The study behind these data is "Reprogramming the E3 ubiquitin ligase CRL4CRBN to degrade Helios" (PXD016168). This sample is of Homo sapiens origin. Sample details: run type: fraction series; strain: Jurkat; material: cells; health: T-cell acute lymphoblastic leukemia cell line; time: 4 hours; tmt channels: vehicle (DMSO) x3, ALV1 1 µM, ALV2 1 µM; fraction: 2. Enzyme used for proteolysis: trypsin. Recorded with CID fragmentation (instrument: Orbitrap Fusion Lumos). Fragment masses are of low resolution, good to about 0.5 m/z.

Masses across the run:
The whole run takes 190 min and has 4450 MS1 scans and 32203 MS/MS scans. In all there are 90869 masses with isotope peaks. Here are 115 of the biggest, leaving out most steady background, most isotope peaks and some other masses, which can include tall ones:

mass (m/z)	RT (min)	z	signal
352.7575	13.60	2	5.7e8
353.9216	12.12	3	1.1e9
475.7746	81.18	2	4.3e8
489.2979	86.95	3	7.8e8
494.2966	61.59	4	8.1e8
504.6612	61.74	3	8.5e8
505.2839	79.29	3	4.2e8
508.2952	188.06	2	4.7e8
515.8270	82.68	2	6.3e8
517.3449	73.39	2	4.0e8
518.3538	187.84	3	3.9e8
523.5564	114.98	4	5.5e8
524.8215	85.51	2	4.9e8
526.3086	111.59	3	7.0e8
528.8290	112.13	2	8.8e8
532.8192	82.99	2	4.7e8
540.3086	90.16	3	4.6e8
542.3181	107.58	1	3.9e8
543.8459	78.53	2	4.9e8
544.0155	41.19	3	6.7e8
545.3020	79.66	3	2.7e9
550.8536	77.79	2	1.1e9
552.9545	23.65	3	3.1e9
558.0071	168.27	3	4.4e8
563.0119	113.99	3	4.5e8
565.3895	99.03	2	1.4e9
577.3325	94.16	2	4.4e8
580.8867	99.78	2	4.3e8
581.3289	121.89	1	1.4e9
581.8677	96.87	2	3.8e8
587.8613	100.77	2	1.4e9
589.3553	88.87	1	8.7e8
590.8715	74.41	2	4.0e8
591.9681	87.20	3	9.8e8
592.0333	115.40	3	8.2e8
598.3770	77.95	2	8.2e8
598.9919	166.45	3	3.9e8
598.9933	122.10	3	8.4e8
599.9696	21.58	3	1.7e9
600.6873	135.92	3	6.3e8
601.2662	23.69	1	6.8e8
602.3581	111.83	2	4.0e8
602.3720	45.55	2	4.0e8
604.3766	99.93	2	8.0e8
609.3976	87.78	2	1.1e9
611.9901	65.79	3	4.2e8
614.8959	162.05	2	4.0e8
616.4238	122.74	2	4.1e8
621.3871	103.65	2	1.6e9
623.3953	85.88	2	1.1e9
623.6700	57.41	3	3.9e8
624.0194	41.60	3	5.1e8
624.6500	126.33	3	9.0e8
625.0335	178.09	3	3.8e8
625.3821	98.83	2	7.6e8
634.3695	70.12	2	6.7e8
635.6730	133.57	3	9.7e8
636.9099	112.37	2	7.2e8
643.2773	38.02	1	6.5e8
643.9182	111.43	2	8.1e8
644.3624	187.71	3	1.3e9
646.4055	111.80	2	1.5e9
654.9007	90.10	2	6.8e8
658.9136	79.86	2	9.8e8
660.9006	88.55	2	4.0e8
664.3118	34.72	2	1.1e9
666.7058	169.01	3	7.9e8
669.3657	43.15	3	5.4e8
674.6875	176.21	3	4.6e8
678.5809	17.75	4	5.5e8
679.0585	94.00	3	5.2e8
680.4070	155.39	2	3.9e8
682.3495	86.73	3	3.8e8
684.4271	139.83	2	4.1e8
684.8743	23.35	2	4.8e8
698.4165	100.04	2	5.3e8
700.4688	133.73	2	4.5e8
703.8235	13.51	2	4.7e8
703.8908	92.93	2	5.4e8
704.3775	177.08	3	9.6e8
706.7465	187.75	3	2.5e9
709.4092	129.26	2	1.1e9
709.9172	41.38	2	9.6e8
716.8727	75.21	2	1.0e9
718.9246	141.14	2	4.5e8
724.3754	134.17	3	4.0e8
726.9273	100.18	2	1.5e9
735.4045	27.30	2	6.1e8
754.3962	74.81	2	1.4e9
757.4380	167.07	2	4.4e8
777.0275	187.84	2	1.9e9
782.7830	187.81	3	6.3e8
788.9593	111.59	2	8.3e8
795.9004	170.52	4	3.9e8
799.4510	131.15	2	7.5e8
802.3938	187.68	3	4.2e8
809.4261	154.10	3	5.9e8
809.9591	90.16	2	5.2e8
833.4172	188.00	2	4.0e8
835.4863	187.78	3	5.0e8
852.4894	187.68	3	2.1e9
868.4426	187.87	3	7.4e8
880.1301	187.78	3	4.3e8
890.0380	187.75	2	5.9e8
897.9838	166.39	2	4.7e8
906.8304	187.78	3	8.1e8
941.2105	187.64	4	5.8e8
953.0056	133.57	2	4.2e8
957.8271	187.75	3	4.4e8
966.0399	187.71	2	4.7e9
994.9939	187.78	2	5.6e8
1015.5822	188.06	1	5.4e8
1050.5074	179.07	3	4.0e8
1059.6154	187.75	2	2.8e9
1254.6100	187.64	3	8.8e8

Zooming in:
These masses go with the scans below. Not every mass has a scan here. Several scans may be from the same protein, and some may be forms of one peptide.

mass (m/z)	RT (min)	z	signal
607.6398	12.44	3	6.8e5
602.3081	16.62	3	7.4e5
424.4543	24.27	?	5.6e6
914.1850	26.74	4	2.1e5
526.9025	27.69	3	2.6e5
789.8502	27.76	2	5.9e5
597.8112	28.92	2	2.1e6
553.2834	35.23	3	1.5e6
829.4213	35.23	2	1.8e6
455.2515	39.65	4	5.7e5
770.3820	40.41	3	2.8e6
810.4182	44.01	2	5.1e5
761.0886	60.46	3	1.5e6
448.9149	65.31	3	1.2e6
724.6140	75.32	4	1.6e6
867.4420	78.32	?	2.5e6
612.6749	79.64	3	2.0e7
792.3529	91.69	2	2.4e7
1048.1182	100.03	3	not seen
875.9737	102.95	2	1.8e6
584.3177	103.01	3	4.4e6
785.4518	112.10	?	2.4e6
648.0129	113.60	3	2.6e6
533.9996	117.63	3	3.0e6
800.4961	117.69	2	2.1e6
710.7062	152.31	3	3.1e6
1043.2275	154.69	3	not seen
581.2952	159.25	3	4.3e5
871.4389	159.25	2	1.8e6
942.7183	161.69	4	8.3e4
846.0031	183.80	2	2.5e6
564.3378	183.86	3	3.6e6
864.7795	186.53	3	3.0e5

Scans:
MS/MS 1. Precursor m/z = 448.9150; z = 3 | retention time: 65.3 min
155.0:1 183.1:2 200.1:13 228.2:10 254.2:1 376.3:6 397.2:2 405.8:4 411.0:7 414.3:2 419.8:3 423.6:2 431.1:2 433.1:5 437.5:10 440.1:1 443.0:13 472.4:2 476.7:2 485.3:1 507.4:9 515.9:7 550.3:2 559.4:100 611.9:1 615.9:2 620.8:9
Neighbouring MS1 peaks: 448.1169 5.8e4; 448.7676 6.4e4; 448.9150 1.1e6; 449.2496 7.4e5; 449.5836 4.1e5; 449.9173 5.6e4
Possible sequences:
#1 NLSSHWLMK(tmt) - secure, 99%
Protein: Thymocyte nuclear protein 1 (THYN1, Q9P016)
Peak annotations: 376.3 [y1] | 507.4 [y2] | 515.9 [y6++] | 559.4 [y7++] | 228.2 [b2] | 419.8 [b7++] | 200.1 [a2] | 443.0 [precursor-H2O+++]

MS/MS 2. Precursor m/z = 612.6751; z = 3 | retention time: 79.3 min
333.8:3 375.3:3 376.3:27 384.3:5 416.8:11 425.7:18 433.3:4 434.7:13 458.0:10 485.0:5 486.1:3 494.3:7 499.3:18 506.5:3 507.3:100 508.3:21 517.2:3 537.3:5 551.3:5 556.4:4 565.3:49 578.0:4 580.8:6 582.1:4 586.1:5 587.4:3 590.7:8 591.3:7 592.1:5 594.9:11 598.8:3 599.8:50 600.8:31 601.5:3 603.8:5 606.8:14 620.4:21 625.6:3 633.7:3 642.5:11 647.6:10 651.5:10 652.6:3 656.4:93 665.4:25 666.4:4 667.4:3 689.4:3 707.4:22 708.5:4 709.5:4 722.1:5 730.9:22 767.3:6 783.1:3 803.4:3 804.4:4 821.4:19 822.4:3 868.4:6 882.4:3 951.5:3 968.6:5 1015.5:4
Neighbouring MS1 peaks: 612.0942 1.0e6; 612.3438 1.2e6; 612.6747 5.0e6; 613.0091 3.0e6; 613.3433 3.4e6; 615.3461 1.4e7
Possible sequences: unknown

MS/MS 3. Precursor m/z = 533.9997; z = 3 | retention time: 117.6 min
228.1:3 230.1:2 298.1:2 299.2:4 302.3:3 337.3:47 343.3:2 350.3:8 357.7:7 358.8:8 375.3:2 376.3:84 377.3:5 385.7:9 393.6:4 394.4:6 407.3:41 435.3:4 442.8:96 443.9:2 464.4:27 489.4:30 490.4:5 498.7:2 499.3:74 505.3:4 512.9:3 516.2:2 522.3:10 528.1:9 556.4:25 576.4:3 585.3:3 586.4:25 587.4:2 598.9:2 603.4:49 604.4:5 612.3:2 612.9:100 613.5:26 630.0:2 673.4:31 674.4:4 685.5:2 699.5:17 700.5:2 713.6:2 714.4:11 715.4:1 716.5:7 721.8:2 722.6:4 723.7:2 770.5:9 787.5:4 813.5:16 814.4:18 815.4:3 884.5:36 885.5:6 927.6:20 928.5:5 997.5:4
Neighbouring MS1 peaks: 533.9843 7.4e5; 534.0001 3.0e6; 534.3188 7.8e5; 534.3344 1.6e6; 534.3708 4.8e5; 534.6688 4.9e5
Possible sequences:
#1 (tmt)-LNQEVALNLK(tmt) - secure, 99%
Protein: Protein ELYS (AHCTF1, Q8WYP5)
Peak annotations: 376.3 [y1] | 489.4 [y2] | 603.4 [y3] | 302.3 [y3++] | 716.5 [y4] | 358.8 [y4++] | 787.5 [y5] | 394.4 [y5++] | 343.3 [b1] | 585.3 [b3] | 714.4 [b4] | 813.5 [b5] | 407.3 [b5++] | 884.5 [b6] | 442.8 [b6++] | 499.3 [b7++] | 556.4 [b8++] | 612.9 [b9++] | 586.4 [y3-NH3] | 699.5 [y4-NH3] | 770.5 [y5-NH3] | 385.7 [y5-NH3++ or y5-H2O++] | 528.1 [precursor-H2O+++] | 377.3 [y1 isotope] | 587.4 [y3-NH3 isotope] | 604.4 [y3 isotope] | 700.5 [y4-NH3 isotope] | 715.4 [b4 isotope] | 885.5 [b6 isotope]

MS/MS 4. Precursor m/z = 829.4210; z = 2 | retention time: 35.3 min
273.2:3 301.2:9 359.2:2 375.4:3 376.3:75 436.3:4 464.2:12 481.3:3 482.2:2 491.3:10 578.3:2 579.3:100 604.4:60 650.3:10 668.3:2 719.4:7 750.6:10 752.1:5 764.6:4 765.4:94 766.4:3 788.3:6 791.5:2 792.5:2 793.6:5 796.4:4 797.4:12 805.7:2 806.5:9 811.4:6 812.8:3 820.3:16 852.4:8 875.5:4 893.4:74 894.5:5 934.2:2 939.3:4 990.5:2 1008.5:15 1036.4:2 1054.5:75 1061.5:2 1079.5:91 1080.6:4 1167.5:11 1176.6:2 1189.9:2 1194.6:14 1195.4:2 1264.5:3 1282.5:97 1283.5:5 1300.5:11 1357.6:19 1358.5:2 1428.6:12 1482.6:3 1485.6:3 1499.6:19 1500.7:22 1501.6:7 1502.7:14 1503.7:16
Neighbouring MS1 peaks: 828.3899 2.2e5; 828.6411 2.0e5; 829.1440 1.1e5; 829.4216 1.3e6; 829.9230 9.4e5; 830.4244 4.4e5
Possible sequences:
#1 (tmt)-AYDADSSDIDK(tmt) - secure, 99%
Protein: Protocadherin Fat 1 (FAT1, Q14517)
Peak annotations: 376.3 [y1] | 491.3 [y2] | 604.4 [y3] | 719.4 [y4] | 806.5 [y5] | 893.4 [y6] | 1008.5 [y7] | 1079.5 [y8] | 1194.6 [y9] | 1357.6 [y10] | 301.2 [b1] | 464.2 [b2] | 579.3 [b3] | 650.3 [b4] | 765.4 [b5] | 852.4 [b6] | 939.3 [b7] | 1054.5 [b8] | 1167.5 [b9] | 1282.5 [b10] | 359.2 [y1-NH3] | 788.3 [y5-H2O] | 875.5 [y6-H2O] | 990.5 [y7-H2O] | 1061.5 [y8-H2O] | 1176.6 [y9-H2O] | 1036.4 [b8-H2O] | 1264.5 [b10-H2O] | 273.2 [a1] | 436.3 [a2] | 820.3 [precursor-H2O++] | 766.4 [b5 isotope] | 894.5 [y6 isotope] | 1080.6 [y8 isotope] | 1195.4 [y9 isotope] | 1283.5 [b10 isotope] | 1358.5 [y10 isotope]

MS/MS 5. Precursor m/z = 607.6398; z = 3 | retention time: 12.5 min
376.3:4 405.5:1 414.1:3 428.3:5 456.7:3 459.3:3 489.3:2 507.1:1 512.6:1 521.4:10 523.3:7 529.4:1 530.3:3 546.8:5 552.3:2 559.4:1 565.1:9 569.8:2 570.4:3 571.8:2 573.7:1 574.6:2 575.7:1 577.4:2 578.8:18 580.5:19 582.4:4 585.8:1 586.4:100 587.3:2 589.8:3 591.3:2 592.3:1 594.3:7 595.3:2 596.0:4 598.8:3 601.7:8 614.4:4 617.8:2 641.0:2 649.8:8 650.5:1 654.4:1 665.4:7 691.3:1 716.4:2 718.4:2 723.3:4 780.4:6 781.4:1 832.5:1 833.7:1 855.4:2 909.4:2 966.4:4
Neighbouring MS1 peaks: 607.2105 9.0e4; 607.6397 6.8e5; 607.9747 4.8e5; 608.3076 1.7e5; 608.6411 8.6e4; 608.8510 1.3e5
Possible sequences:
#1 (tmt)-VM(ox)AGNHGEDAAM(ox)K(tmt) - secure, 99%
Protein: Late secretory pathway protein AVL9 homolog (AVL9, Q8NBF6)
Peak annotations: 376.3 [y1] | 523.3 [y2] | 594.3 [y3] | 665.4 [y4] | 780.4 [y5] | 966.4 [y7] | 718.4 [b5] | 428.3 [b6++] | 456.7 [b7++] | 521.4 [b8++] | 578.8 [b9++] | 614.4 [b10++] | 649.8 [b11++] | 723.3 [b12++] | 586.4 [b4-H2O] | 601.7 [precursor-H2O+++] | 587.3 [b4-H2O isotope] | 595.3 [y3 isotope] | 781.4 [y5 isotope]

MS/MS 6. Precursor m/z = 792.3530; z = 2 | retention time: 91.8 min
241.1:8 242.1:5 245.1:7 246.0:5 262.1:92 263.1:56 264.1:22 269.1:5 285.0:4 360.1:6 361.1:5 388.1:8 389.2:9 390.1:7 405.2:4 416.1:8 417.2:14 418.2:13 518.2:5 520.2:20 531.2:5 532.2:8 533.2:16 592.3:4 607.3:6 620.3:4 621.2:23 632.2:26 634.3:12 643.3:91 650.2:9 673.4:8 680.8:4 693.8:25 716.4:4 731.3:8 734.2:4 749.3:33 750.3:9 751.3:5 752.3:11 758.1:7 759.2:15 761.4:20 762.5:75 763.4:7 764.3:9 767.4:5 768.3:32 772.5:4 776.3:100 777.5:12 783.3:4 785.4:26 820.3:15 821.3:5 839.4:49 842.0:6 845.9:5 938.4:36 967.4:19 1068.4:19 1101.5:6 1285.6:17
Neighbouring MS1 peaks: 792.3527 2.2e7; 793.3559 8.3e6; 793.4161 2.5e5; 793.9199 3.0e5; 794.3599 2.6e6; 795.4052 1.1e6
Possible sequences: none found

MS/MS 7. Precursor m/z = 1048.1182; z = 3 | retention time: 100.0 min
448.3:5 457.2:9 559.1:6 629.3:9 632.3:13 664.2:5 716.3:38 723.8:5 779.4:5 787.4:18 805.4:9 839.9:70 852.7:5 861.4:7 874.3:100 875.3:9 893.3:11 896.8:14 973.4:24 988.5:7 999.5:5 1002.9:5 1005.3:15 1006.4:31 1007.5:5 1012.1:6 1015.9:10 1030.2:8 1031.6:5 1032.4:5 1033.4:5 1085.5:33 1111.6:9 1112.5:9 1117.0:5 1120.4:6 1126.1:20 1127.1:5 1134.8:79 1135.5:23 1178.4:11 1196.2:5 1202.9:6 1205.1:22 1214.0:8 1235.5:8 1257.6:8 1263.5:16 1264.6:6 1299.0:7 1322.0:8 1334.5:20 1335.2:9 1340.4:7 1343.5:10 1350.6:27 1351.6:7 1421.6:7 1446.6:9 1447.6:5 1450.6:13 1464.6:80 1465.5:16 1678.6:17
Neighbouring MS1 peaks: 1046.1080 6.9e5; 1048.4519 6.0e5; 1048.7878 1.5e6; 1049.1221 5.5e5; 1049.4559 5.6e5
Possible sequences:
#1 (tmt)-SMSEDGGLQESNPC(cam)ADDFVSASTADVSH - secure, 99%
Protein: Late secretory pathway protein AVL9 homolog (AVL9, Q8NBF6)
Peak annotations: 457.2 [y4] | 629.3 [y6] | 716.3 [y7] | 787.4 [y8] | 874.3 [y9] | 973.4 [y10] | 1120.4 [y11] | 1235.5 [y12] | 1421.6 [y14] | 1678.6 [y16] | 839.9 [y16++] | 1005.3 [y19++] | 448.3 [b2] | 664.2 [b4] | 779.4 [b5] | 893.3 [b7] | 1006.4 [b8] | 1263.5 [b10] | 632.3 [b10++] | 1464.6 [b12] | 861.4 [b14++] | 1012.1 [b17++] | 1085.5 [b18++] | 1134.8 [b19++] | 1178.4 [b20++] | 1214.0 [b21++] | 1257.6 [b22++] | 1343.5 [b24++] | 1450.6 [b26++] | 988.5 [b8-H2O] | 1446.6 [b12-H2O] | 1002.9 [b17-H2O++] | 1205.1 [b21-H2O++] | 1299.0 [b23-H2O++] | 1334.5 [b24-H2O++] | 896.8 [y17++ or b15++] | 1350.6 [y13 or b11] | 1007.5 [b8 isotope] | 1264.6 [b10 isotope] | 1465.5 [b12 isotope]

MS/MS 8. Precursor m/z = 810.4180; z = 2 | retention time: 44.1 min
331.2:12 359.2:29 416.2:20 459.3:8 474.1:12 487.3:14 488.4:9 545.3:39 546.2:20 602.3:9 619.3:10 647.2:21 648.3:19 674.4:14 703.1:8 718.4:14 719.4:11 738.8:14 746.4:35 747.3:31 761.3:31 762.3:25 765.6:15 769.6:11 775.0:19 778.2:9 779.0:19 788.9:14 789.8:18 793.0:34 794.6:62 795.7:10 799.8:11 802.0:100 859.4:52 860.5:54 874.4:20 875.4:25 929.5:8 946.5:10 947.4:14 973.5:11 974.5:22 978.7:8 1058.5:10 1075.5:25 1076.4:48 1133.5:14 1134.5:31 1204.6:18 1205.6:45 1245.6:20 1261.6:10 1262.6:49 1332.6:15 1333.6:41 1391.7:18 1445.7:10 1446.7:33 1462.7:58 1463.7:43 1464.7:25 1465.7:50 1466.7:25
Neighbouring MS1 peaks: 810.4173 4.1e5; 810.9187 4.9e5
Possible sequences:
#1 (tmt)-EQC(cam)VLSEEQIR - secure, 99%
Protein: Oxysterols receptor LXR-beta (NR1H2, P55055)
Peak annotations: 416.2 [y3] | 545.3 [y4] | 674.4 [y5] | 761.3 [y6] | 874.4 [y7] | 973.5 [y8] | 1133.5 [y9] | 1261.6 [y10] | 359.2 [b1] | 487.3 [b2] | 647.2 [b3] | 746.4 [b4] | 859.4 [b5] | 946.5 [b6] | 1075.5 [b7] | 1204.6 [b8] | 1332.6 [b9] | 1445.7 [b10] | 929.5 [b6-NH3] | 1058.5 [b7-NH3] | 331.2 [a1] | 459.3 [a2] | 619.3 [a3] | 718.4 [a4]

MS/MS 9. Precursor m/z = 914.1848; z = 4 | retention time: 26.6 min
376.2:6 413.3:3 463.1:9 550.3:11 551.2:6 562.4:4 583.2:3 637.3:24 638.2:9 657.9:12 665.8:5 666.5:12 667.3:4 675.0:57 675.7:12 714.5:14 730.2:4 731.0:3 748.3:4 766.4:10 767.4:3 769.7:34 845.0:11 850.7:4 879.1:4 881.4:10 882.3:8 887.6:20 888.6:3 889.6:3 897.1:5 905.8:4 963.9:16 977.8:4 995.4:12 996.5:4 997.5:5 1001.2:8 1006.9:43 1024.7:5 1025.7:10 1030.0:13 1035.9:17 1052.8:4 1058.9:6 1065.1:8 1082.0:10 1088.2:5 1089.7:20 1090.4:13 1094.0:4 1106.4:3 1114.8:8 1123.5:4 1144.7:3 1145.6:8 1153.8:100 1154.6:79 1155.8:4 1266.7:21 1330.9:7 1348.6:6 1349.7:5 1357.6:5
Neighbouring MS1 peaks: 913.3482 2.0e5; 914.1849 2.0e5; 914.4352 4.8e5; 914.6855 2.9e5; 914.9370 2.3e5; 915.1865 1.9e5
Possible sequences:
#1 (tmt)-SSSHNTVNEELPHNC(cam)IEQPQQNDESSSK(tmt) - secure, 99%
Protein: Helicase POLQ-like (HELQ, Q8TDG4)
Peak annotations: 550.3 [y3] | 637.3 [y4] | 766.4 [y5] | 881.4 [y6] | 995.4 [y7] | 1123.5 [y8] | 562.4 [y8++] | 1348.6 [y10] | 675.0 [y10++] | 657.9 [b10++] | 714.5 [b11++] | 1089.7 [b17++] | 1153.8 [b18++] | 769.7 [b18+++] | 1006.9 [b24+++] | 748.3 [y5-H2O] | 1106.4 [y8-NH3] | 463.1 [y2 or a3] | 638.2 [y4 isotope] | 767.4 [y5 isotope] | 996.5 [y7 isotope] | 1349.7 [y10 isotope]

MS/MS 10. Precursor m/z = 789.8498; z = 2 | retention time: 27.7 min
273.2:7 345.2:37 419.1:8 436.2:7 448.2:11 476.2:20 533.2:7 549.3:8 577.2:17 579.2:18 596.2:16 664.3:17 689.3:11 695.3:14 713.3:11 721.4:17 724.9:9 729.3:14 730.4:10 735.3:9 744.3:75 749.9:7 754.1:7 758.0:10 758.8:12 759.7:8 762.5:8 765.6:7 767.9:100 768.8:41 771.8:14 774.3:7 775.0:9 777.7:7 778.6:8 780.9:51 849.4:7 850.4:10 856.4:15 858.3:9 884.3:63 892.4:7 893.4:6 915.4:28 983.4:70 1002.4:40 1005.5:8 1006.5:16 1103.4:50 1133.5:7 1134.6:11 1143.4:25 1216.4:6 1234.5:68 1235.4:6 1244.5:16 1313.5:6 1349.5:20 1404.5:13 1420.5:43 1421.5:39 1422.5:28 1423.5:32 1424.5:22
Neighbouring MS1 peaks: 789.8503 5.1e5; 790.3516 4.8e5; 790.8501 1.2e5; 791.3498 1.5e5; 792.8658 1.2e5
Possible sequences:
#1 (tmt)-DMTSGYVC(cam)TC(cam)R - secure, 99%
Protein: Neurogenic locus notch homolog protein 1 (NOTCH1, P46531)
Peak annotations: 436.2 [y3] | 596.2 [y4] | 695.3 [y5] | 858.3 [y6] | 915.4 [y7] | 1002.4 [y8] | 1103.4 [y9] | 1234.5 [y10] | 345.2 [b1] | 476.2 [b2] | 577.2 [b3] | 664.3 [b4] | 721.4 [b5] | 884.3 [b6] | 983.4 [b7] | 1143.4 [b8] | 1244.5 [b9] | 1404.5 [b10] | 419.1 [y3-NH3] | 579.2 [y4-NH3] | 1216.4 [y10-H2O] | 448.2 [a2] | 549.3 [a3] | 856.4 [a6] | 780.9 [precursor-H2O++] | 1235.4 [y10 isotope]

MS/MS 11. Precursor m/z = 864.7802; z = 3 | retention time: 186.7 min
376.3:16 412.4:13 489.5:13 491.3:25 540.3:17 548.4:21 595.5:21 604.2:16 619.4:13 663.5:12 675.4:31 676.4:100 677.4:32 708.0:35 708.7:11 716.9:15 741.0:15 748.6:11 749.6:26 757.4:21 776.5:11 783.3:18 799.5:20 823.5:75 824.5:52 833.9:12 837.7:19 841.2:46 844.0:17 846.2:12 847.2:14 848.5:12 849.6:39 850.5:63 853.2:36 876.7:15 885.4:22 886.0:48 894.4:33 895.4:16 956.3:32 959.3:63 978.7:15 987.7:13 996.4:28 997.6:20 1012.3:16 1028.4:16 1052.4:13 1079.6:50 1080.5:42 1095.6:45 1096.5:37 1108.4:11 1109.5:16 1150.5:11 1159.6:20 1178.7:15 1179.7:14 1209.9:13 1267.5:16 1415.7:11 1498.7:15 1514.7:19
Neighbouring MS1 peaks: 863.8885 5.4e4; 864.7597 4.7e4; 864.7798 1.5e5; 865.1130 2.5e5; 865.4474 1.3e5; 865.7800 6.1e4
Possible sequences:
#1 (tmt)-M(ox)NLASSFVN(deam)GFVNAAFGQDK(tmt) - probable, 90%
Protein: 26S proteasome non-ATPase regulatory subunit 2 (PSMD2, Q13200)
Peak annotations: 376.3 [y1] | 491.3 [y2] | 619.4 [y3] | 676.4 [y4] | 823.5 [y5] | 412.4 [y5++] | 894.4 [y6] | 1079.6 [y8] | 540.3 [y8++] | 1178.7 [y9] | 663.5 [y10++] | 749.6 [y12++] | 604.2 [b3] | 675.4 [b4] | 996.4 [b7] | 1095.6 [b8] | 1267.5 [b10] | 708.0 [b11++] | 757.4 [b12++] | 885.4 [b15++] | 987.7 [b17++] | 1109.5 [b19++] | 978.7 [b17-H2O++] | 849.6 [b6 or b14++] | 959.3 [b16++ or y16++] | 677.4 [y4 isotope] | 895.4 [y6 isotope] | 997.6 [b7 isotope] | 1080.5 [y8 isotope] | 1096.5 [b8 isotope] | 1179.7 [y9 isotope]

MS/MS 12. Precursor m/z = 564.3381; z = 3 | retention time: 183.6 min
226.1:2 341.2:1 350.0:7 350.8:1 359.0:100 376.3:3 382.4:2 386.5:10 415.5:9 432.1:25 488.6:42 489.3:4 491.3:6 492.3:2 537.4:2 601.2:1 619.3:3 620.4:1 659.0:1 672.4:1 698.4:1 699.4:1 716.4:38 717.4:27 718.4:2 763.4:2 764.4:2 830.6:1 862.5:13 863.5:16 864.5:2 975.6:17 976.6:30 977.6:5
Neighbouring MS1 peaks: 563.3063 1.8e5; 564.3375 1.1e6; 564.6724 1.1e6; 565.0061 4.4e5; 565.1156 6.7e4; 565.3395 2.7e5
Possible sequences:
#1 (tmt)-LFLC(cam)VLPQDK(tmt) - secure, 99%
Protein: TBC1 domain family member 5 (TBC1D5, Q92609)
Peak annotations: 376.3 [y1] | 491.3 [y2] | 619.3 [y3] | 716.4 [y4] | 359.0 [y4++] | 415.5 [y5++] | 763.4 [b4] | 382.4 [b4++] | 862.5 [b5] | 432.1 [b5++] | 975.6 [b6] | 488.6 [b6++] | 492.3 [y2 isotope] | 620.4 [y3 isotope]

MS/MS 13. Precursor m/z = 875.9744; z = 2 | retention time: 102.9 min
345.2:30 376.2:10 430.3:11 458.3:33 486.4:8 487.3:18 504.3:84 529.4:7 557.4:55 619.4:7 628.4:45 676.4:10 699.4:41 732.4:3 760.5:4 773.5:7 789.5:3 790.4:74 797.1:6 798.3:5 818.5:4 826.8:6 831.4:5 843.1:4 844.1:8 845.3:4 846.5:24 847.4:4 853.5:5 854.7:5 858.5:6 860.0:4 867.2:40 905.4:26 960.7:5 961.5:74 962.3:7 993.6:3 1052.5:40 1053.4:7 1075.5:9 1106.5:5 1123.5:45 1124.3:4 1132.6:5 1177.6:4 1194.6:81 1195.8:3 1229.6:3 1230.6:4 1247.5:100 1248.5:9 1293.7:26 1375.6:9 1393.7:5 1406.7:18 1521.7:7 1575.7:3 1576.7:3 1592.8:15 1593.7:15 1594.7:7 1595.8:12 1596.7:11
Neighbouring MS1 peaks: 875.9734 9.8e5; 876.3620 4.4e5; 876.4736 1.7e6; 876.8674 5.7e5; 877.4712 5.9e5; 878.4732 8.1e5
Possible sequences:
#1 (tmt)-DLVAAFDNGDQK(tmt) - secure, 99%
Protein: LisH domain-containing protein ARMC9 (ARMC9, Q7Z3E5)
Peak annotations: 376.2 [y1] | 504.3 [y2] | 619.4 [y3] | 676.4 [y4] | 790.4 [y5] | 905.4 [y6] | 1052.5 [y7] | 1123.5 [y8] | 1194.6 [y9] | 1293.7 [y10] | 1406.7 [y11] | 345.2 [b1] | 458.3 [b2] | 557.4 [b3] | 628.4 [b4] | 699.4 [b5] | 846.5 [b6] | 961.5 [b7] | 1075.5 [b8] | 1132.6 [b9] | 1247.5 [b10] | 1375.6 [b11] | 486.4 [y2-H2O] | 487.3 [y2-NH3] | 773.5 [y5-NH3] | 1106.5 [y8-NH3] | 1177.6 [y9-NH3] | 1229.6 [b10-H2O] | 1230.6 [b10-NH3] | 430.3 [a2] | 529.4 [a3] | 818.5 [a6] | 867.2 [precursor-H2O++] | 847.4 [b6 isotope] | 962.3 [b7 isotope] | 1053.4 [y7 isotope] | 1124.3 [y8 isotope] | 1195.8 [y9 isotope] | 1248.5 [b10 isotope]

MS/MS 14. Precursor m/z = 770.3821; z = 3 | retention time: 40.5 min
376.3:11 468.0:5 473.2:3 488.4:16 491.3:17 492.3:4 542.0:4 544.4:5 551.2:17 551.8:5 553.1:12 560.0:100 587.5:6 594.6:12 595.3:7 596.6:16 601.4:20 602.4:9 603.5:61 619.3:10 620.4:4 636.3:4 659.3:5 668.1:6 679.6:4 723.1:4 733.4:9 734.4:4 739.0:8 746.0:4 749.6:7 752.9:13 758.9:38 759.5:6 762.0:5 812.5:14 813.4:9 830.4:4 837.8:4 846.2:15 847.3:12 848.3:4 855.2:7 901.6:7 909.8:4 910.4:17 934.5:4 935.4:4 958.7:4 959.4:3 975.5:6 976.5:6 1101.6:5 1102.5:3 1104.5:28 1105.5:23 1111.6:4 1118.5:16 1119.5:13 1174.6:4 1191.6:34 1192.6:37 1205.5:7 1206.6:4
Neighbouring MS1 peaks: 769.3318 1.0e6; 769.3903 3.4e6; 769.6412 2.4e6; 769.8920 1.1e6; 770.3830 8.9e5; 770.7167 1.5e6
Possible sequences:
#1 (tmt)-EIEPNYESPSSNNQDK(tmt) - secure, 99%
Protein: Inactive tyrosine-protein kinase PEAK1 (PEAK1, Q9H792)
Peak annotations: 376.3 [y1] | 491.3 [y2] | 619.3 [y3] | 733.4 [y4] | 934.5 [y6] | 1118.5 [y8] | 560.0 [y8++] | 1205.5 [y9] | 603.5 [y9++] | 812.5 [b5] | 975.5 [b6] | 1104.5 [b7] | 1191.6 [b8] | 596.6 [b8++] | 830.4 [y5-NH3] | 601.4 [b3 or y3-H2O] | 846.2 [b13++ or y13-H2O++] | 492.3 [y2 isotope] | 620.4 [y3 isotope] | 734.4 [y4 isotope] | 813.4 [b5 isotope] | 1105.5 [b7 isotope] | 1119.5 [y8 isotope] | 1206.6 [y9 isotope]

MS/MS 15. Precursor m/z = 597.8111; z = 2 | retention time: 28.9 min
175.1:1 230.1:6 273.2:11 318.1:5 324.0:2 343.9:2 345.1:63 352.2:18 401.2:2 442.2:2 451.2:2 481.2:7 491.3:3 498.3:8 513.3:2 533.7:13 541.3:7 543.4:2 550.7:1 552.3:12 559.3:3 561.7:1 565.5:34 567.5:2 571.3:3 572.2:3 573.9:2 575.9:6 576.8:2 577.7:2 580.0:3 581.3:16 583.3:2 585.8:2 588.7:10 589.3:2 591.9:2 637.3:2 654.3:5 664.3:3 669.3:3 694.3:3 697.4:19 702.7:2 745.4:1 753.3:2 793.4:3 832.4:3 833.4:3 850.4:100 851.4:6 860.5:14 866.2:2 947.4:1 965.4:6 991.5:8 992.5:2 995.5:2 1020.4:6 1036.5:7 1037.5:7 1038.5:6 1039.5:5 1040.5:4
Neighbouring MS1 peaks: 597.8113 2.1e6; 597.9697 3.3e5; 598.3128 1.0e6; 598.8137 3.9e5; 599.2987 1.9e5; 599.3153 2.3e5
Possible sequences:
#1 (tmt)-DPVGVYC(cam)R - secure, 99%
Protein: Kinesin-like protein KIF23 (KIF23, Q02241)
Peak annotations: 175.1 [y1] | 498.3 [y3] | 654.3 [y5] | 850.4 [y7] | 345.1 [b1] | 541.3 [b3] | 697.4 [b5] | 860.5 [b6] | 1020.4 [b7] | 318.1 [y2-NH3] | 481.2 [y3-NH3] | 581.3 [b4-NH3] | 513.3 [a3] | 588.7 [precursor-H2O++] | 851.4 [y7 isotope]

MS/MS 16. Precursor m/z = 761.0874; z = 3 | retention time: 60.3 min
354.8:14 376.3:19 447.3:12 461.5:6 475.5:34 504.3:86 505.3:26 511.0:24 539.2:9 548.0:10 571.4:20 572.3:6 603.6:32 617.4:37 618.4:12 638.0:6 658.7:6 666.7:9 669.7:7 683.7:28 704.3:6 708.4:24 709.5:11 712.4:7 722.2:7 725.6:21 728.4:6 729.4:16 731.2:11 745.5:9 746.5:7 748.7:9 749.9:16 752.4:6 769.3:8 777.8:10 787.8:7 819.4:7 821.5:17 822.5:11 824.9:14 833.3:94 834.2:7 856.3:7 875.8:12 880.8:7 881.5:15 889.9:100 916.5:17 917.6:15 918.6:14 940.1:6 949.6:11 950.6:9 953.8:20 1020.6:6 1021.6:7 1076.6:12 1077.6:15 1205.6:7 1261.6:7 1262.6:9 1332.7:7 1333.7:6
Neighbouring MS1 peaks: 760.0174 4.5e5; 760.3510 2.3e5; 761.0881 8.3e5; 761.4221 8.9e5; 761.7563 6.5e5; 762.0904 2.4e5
Possible sequences:
#1 (tmt)-EIVHIQAGQC(cam)GNQIGAK(tmt) - uncertain, 50%
#2 (tmt)-EIVHLQAGQC(cam)GNQIGAK(tmt) - uncertain, 50%
The I/L forms fit the peaks equally well.
Protein: Tubulin beta chain (TUBB, P07437) (or a close relative)
Peak annotations (top candidate): 376.3 [y1] | 447.3 [y2] | 504.3 [y3] | 617.4 [y4] | 745.5 [y5] | 916.5 [y7] | 1076.6 [y8] | 1261.6 [y10] | 1332.7 [y11] | 666.7 [y11++] | 731.2 [y12++] | 571.4 [b3] | 708.4 [b4] | 354.8 [b4++] | 821.5 [b5] | 949.6 [b6] | 475.5 [b6++] | 1020.6 [b7] | 511.0 [b7++] | 1077.6 [b8] | 1205.6 [b9] | 603.6 [b9++] | 683.7 [b10++] | 769.3 [b12++] | 833.3 [b13++] | 889.9 [b14++] | 728.4 [y5-NH3] | 539.2 [b8++ or y8++] | 953.8 [b16++ or y16-NH3++] | 505.3 [y3 isotope] | 572.3 [b3 isotope] | 618.4 [y4 isotope] | 709.5 [b4 isotope] | 822.5 [b5 isotope] | 1333.7 [y11 isotope]

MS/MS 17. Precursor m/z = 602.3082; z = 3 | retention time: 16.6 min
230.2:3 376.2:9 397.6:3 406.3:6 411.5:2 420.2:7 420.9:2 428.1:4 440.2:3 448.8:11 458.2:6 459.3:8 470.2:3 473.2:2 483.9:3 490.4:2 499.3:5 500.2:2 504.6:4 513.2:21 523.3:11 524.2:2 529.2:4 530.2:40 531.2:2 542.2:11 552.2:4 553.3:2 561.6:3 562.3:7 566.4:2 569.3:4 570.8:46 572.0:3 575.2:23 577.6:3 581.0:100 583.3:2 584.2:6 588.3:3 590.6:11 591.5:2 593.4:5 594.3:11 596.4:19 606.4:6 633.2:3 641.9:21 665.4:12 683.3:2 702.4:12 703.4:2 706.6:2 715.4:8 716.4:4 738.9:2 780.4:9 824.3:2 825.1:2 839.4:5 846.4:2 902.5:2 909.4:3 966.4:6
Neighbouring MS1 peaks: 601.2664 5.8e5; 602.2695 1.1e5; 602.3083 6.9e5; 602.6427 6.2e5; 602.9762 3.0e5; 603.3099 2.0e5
Relative to scan 5, this peptide measures about 15.99 Da lighter. Recurring here: that scan's y1, y2, y3, y4, y5 and y7. Moved by the same mass, divided by the ion's charge: that scan's b5 to 702.4, b7++ to 448.8, b9++ to 570.8, b10++ to 606.4, b11++ to 641.9.
Possible sequences:
#1 (tmt)-VMAGNHGEDAAM(ox)K(tmt) - secure, 99%
Protein: Late secretory pathway protein AVL9 homolog (AVL9, Q8NBF6)
Peak annotations: 376.2 [y1] | 523.3 [y2] | 594.3 [y3] | 665.4 [y4] | 780.4 [y5] | 909.4 [y6] | 966.4 [y7] | 483.9 [y7++] | 552.2 [y8++] | 588.3 [b4] | 702.4 [b5] | 839.4 [b6] | 448.8 [b7++] | 570.8 [b9++] | 606.4 [b10++] | 641.9 [b11++] | 715.4 [b12++] | 513.2 [b8++ or b3-H2O] | 596.4 [precursor-H2O+++] | 524.2 [y2 isotope] | 703.4 [b5 isotope]

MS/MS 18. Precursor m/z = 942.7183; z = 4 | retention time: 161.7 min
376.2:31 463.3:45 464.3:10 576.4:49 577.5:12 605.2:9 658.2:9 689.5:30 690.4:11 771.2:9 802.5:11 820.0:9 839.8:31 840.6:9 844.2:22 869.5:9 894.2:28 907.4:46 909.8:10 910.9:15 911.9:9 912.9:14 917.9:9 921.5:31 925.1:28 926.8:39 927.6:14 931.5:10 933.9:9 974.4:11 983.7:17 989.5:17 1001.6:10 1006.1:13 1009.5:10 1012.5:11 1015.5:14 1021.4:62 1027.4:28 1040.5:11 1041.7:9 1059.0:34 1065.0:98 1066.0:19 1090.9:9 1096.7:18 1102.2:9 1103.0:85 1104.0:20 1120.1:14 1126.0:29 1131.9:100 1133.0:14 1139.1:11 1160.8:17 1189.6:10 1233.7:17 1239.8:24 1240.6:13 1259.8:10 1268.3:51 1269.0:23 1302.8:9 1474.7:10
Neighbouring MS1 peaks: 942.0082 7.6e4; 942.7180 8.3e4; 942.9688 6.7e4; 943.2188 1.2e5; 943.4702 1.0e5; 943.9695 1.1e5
Possible sequences:
#1 (tmt)-EAESC(cam)DC(cam)LQGFQLTHSLGGGTGS(-h2o)GM(ox)GTLLISK(tmt) - outside chance, 15%
#2 (tmt)-EAESC(cam)DC(cam)LQGFQLTHSLGGGTGSGM(ox)GT(-h2o)LLISK(tmt) - outside chance, 15%
#3 (tmt)-EAESC(cam)DC(cam)LQGFQLTHSLGGGT(-h2o)GSGM(ox)GTLLISK(tmt) - outside chance, 5%
Localization is not certain.
Protein: Tubulin beta chain (TUBB, P07437) (or a close relative), if the peptide is right
Peak annotations (top candidate): 376.2 [y1] | 463.3 [y2] | 576.4 [y3] | 689.5 [y4] | 802.5 [y5] | 1233.7 [y10] | 921.5 [b6] | 1131.9 [b18++] | 1160.8 [b19++] | 1239.8 [b21++] | 1268.3 [b22++] | 1302.8 [b23++] | 1474.7 [b27-H2O++] | 464.3 [y2 isotope] | 577.5 [y3 isotope] | 690.4 [y4 isotope]

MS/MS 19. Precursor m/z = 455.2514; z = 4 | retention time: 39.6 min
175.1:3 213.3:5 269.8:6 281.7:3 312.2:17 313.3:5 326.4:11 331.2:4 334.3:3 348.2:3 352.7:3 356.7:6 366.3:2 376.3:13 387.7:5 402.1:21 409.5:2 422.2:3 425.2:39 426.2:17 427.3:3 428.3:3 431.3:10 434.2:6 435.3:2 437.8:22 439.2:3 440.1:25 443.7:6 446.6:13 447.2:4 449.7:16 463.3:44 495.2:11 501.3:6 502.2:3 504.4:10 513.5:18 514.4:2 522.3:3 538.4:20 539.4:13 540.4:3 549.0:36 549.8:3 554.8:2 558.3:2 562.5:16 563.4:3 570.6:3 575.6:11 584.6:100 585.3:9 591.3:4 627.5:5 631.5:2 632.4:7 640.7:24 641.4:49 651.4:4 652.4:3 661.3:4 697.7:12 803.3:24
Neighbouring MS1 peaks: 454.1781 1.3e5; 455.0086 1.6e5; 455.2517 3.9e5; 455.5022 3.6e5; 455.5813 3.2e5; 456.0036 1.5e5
Possible sequences:
#1 (tmt)-VGN(deam)GHSNEAALILHR - secure, 98%
Protein: Alpha-mannosidase 2 (MAN2A1, Q16706)
Peak annotations: 175.1 [y1] | 312.2 [y2] | 425.2 [y3] | 538.4 [y4] | 651.4 [y5] | 326.4 [y5++] | 562.5 [y10++] | 501.3 [b3] | 558.3 [b4] | 513.5 [b8++] | 549.0 [b9++] | 584.6 [b10++] | 640.7 [b11++] | 697.7 [b12++] | 504.4 [b8-H2O++] | 575.6 [b10-H2O++] | 502.2 [b3 isotope]

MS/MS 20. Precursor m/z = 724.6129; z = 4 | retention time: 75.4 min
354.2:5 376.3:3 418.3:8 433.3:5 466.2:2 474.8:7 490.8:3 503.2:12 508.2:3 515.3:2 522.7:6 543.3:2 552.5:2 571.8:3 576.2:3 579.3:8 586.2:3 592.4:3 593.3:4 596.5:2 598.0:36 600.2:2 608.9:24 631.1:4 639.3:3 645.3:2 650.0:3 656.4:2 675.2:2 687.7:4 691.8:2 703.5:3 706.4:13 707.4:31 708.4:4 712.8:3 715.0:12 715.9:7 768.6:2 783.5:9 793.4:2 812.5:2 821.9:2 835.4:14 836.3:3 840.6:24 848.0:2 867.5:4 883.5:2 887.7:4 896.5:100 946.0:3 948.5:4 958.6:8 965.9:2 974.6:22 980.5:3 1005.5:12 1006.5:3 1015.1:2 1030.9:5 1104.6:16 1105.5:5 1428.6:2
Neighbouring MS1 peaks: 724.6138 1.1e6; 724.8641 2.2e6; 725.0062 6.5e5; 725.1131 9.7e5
Possible sequences:
#1 (tmt)-DYAQQIGVPEHPDVHLC(cam)NC(cam)GK(tmt) - secure, 99%
Protein: PR domain zinc finger protein 4 (PRDM4, Q9UKN5)
Peak annotations: 376.3 [y1] | 433.3 [y2] | 593.3 [y3] | 867.5 [y5] | 980.5 [y6] | 490.8 [y6++] | 608.9 [y8++] | 1428.6 [y10] | 715.0 [y10++] | 783.5 [y11++] | 848.0 [y12++] | 896.5 [y13++] | 598.0 [y13+++] | 946.0 [y14++] | 974.6 [y15++] | 508.2 [b2] | 579.3 [b3] | 835.4 [b5] | 418.3 [b5++] | 948.5 [b6] | 1005.5 [b7] | 503.2 [b7++] | 1104.6 [b8] | 840.6 [b13++] | 958.6 [b15++] | 707.4 [y4 or b4] | 836.3 [b5 isotope] | 1006.5 [b7 isotope] | 1105.5 [b8 isotope]

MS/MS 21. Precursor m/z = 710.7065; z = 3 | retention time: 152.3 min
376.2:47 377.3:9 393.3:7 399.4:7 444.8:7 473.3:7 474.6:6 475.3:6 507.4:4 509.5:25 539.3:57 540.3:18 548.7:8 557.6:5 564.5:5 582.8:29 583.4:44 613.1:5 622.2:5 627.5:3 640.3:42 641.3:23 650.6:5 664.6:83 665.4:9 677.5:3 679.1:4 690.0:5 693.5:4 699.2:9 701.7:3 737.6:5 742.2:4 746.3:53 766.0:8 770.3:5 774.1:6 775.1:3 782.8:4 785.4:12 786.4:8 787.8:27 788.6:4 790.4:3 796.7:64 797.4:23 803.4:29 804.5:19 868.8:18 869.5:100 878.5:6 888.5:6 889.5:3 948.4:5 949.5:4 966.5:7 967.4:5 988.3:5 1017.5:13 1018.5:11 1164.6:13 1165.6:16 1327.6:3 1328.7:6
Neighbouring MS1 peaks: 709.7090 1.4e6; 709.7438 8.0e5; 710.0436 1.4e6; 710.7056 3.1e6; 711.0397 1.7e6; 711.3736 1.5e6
Possible sequences:
#1 (tmt)-TVAQC(cam)VEFYYTYK(tmt) - secure, 99%
Protein: Mitotic deacetylase-associated SANT domain protein (MIDEAS, Q6PJG2)
Peak annotations: 376.2 [y1] | 539.3 [y2] | 640.3 [y3] | 803.4 [y4] | 966.5 [y5] | 888.5 [b6] | 444.8 [b6++] | 1017.5 [b7] | 509.5 [b7++] | 1164.6 [b8] | 582.8 [b8++] | 1327.6 [b9] | 664.6 [b9++] | 746.3 [b10++] | 796.7 [b11++] | 785.4 [y4-H2O] | 948.4 [y5-H2O] | 868.8 [b12-H2O++] | 473.3 [a3] | 377.3 [y1 isotope] | 540.3 [y2 isotope] | 641.3 [y3 isotope] | 804.5 [y4 isotope] | 889.5 [b6 isotope] | 967.4 [y5 isotope] | 1018.5 [b7 isotope]

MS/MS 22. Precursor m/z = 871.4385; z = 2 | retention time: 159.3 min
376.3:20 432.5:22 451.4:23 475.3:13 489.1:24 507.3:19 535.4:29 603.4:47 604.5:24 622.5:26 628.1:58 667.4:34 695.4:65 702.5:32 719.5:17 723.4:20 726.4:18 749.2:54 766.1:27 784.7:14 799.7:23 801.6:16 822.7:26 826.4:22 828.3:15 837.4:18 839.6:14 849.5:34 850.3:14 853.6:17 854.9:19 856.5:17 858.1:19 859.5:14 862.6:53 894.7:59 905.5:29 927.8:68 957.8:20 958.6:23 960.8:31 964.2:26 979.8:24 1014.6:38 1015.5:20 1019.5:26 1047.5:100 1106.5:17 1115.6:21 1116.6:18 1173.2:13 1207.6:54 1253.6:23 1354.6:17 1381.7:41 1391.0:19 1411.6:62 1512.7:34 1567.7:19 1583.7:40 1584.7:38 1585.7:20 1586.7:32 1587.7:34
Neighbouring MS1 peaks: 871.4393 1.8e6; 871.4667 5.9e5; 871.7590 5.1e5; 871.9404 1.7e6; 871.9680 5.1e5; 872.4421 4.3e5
Possible sequences:
#1 (tmt)-TGFC(cam)PLNSFQWR - secure, 99%
Protein: Single-strand DNA endonuclease ASTE1 (ASTE1, Q2TB18)
Peak annotations: 723.4 [y5] | 837.4 [y6] | 1047.5 [y8] | 1207.6 [y9] | 1354.6 [y10] | 1411.6 [y11] | 535.4 [b3] | 695.4 [b4] | 905.5 [b6] | 1019.5 [b7] | 1106.5 [b8] | 1253.6 [b9] | 1381.7 [b10] | 1567.7 [b11] | 507.3 [a3] | 667.4 [a4] | 862.6 [precursor-H2O++]

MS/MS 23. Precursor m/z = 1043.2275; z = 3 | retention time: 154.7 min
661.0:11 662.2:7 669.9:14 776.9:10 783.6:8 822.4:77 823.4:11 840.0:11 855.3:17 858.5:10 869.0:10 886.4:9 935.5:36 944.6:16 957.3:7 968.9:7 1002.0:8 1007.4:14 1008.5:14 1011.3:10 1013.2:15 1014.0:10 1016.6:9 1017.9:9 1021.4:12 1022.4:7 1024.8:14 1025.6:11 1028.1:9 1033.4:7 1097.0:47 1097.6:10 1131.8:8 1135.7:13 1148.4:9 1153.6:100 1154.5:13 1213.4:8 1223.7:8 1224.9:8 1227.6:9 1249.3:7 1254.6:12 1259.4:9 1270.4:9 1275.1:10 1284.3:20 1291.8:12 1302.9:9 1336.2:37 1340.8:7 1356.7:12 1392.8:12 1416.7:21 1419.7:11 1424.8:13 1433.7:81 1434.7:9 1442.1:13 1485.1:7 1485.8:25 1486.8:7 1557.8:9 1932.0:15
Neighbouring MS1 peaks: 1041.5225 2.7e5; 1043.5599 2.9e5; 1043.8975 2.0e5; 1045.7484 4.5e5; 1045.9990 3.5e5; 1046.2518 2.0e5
Possible sequences:
#1 (tmt)-NIYSDIPPQVPVRPISYTPSIPSDSR - probable, 90%
Protein: Protocadherin Fat 1 (FAT1, Q14517)
Peak annotations: 858.5 [y8] | 1419.7 [y13] | 886.4 [y16++] | 1097.0 [y20++] | 1153.6 [y21++] | 1254.6 [y23++] | 1336.2 [y24++] | 1392.8 [y25++] | 822.4 [b5] | 935.5 [b6] | 1356.7 [b10] | 855.3 [b13++] | 1135.7 [b18++] | 1227.6 [b20++] | 1284.3 [b21++] | 1433.7 [b24++] | 1424.8 [b24-H2O++] | 823.4 [b5 isotope]

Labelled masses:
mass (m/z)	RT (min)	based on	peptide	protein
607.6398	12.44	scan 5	(tmt)-VM(ox)AGNHGEDAAM(ox)K(tmt)	AVL9
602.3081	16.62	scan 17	(tmt)-VMAGNHGEDAAM(ox)K(tmt)	AVL9
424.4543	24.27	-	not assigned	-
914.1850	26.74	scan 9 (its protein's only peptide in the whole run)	(tmt)-SSSHNTVNEELPHNC(cam)IEQPQQNDESSSK(tmt)	HELQ (rests on one peptide)
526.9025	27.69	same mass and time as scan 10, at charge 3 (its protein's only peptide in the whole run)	(tmt)-DMTSGYVC(cam)TC(cam)R	NOTCH1 (rests on one peptide)
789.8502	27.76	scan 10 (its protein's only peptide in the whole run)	(tmt)-DMTSGYVC(cam)TC(cam)R	NOTCH1 (rests on one peptide)
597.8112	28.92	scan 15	(tmt)-DPVGVYC(cam)R	KIF23
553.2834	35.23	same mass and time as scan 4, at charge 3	(tmt)-AYDADSSDIDK(tmt)	FAT1
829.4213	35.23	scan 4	(tmt)-AYDADSSDIDK(tmt)	FAT1
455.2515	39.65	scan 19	(tmt)-VGN(deam)GHSNEAALILHR	MAN2A1
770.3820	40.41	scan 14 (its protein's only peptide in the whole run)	(tmt)-EIEPNYESPSSNNQDK(tmt)	PEAK1 (rests on one peptide)
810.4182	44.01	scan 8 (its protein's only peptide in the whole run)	(tmt)-EQC(cam)VLSEEQIR	NR1H2 (rests on one peptide)
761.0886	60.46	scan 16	(tmt)-EIVHIQAGQC(cam)GNQIGAK(tmt) (I or L uncertain)	TUBB (or a close relative)
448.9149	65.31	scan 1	NLSSHWLMK(tmt)	THYN1
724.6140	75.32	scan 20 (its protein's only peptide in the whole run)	(tmt)-DYAQQIGVPEHPDVHLC(cam)NC(cam)GK(tmt)	PRDM4 (rests on one peptide)
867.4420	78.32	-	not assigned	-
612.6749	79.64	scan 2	not assigned	-
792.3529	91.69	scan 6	not assigned	-
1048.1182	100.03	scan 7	(tmt)-SMSEDGGLQESNPC(cam)ADDFVSASTADVSH	AVL9
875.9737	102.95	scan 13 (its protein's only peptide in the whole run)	(tmt)-DLVAAFDNGDQK(tmt)	ARMC9 (rests on one peptide)
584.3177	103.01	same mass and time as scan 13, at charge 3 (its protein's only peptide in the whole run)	(tmt)-DLVAAFDNGDQK(tmt)	ARMC9 (rests on one peptide)
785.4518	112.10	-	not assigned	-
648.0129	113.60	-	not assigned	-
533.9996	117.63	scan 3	(tmt)-LNQEVALNLK(tmt)	AHCTF1
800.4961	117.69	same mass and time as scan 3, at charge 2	(tmt)-LNQEVALNLK(tmt)	AHCTF1
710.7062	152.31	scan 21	(tmt)-TVAQC(cam)VEFYYTYK(tmt)	MIDEAS
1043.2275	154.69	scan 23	(tmt)-NIYSDIPPQVPVRPISYTPSIPSDSR	FAT1
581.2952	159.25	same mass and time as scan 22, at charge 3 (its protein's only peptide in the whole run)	(tmt)-TGFC(cam)PLNSFQWR	ASTE1 (rests on one peptide)
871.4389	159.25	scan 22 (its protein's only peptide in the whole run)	(tmt)-TGFC(cam)PLNSFQWR	ASTE1 (rests on one peptide)
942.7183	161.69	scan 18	(tmt)-EAESC(cam)DC(cam)LQGFQLTHSLGGGTGS(-h2o)GM(ox)GTLLISK(tmt) (only a guess)	TUBB (or a close relative), if the peptide is right
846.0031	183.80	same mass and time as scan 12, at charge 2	(tmt)-LFLC(cam)VLPQDK(tmt)	TBC1D5
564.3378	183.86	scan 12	(tmt)-LFLC(cam)VLPQDK(tmt)	TBC1D5
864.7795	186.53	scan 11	(tmt)-M(ox)NLASSFVN(deam)GFVNAAFGQDK(tmt)	PSMD2

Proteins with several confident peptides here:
- Scans 4 and 23: 2 peptides of Protocadherin Fat 1 (FAT1, Q14517). These scans cover residues 2414-2424 and 4240-4265 of its 4588 residues.
- Scans 5, 7 and 17: 2 peptides of Late secretory pathway protein AVL9 homolog (AVL9, Q8NBF6). These scans cover residues 244-271 and 280-292 of its 648 residues.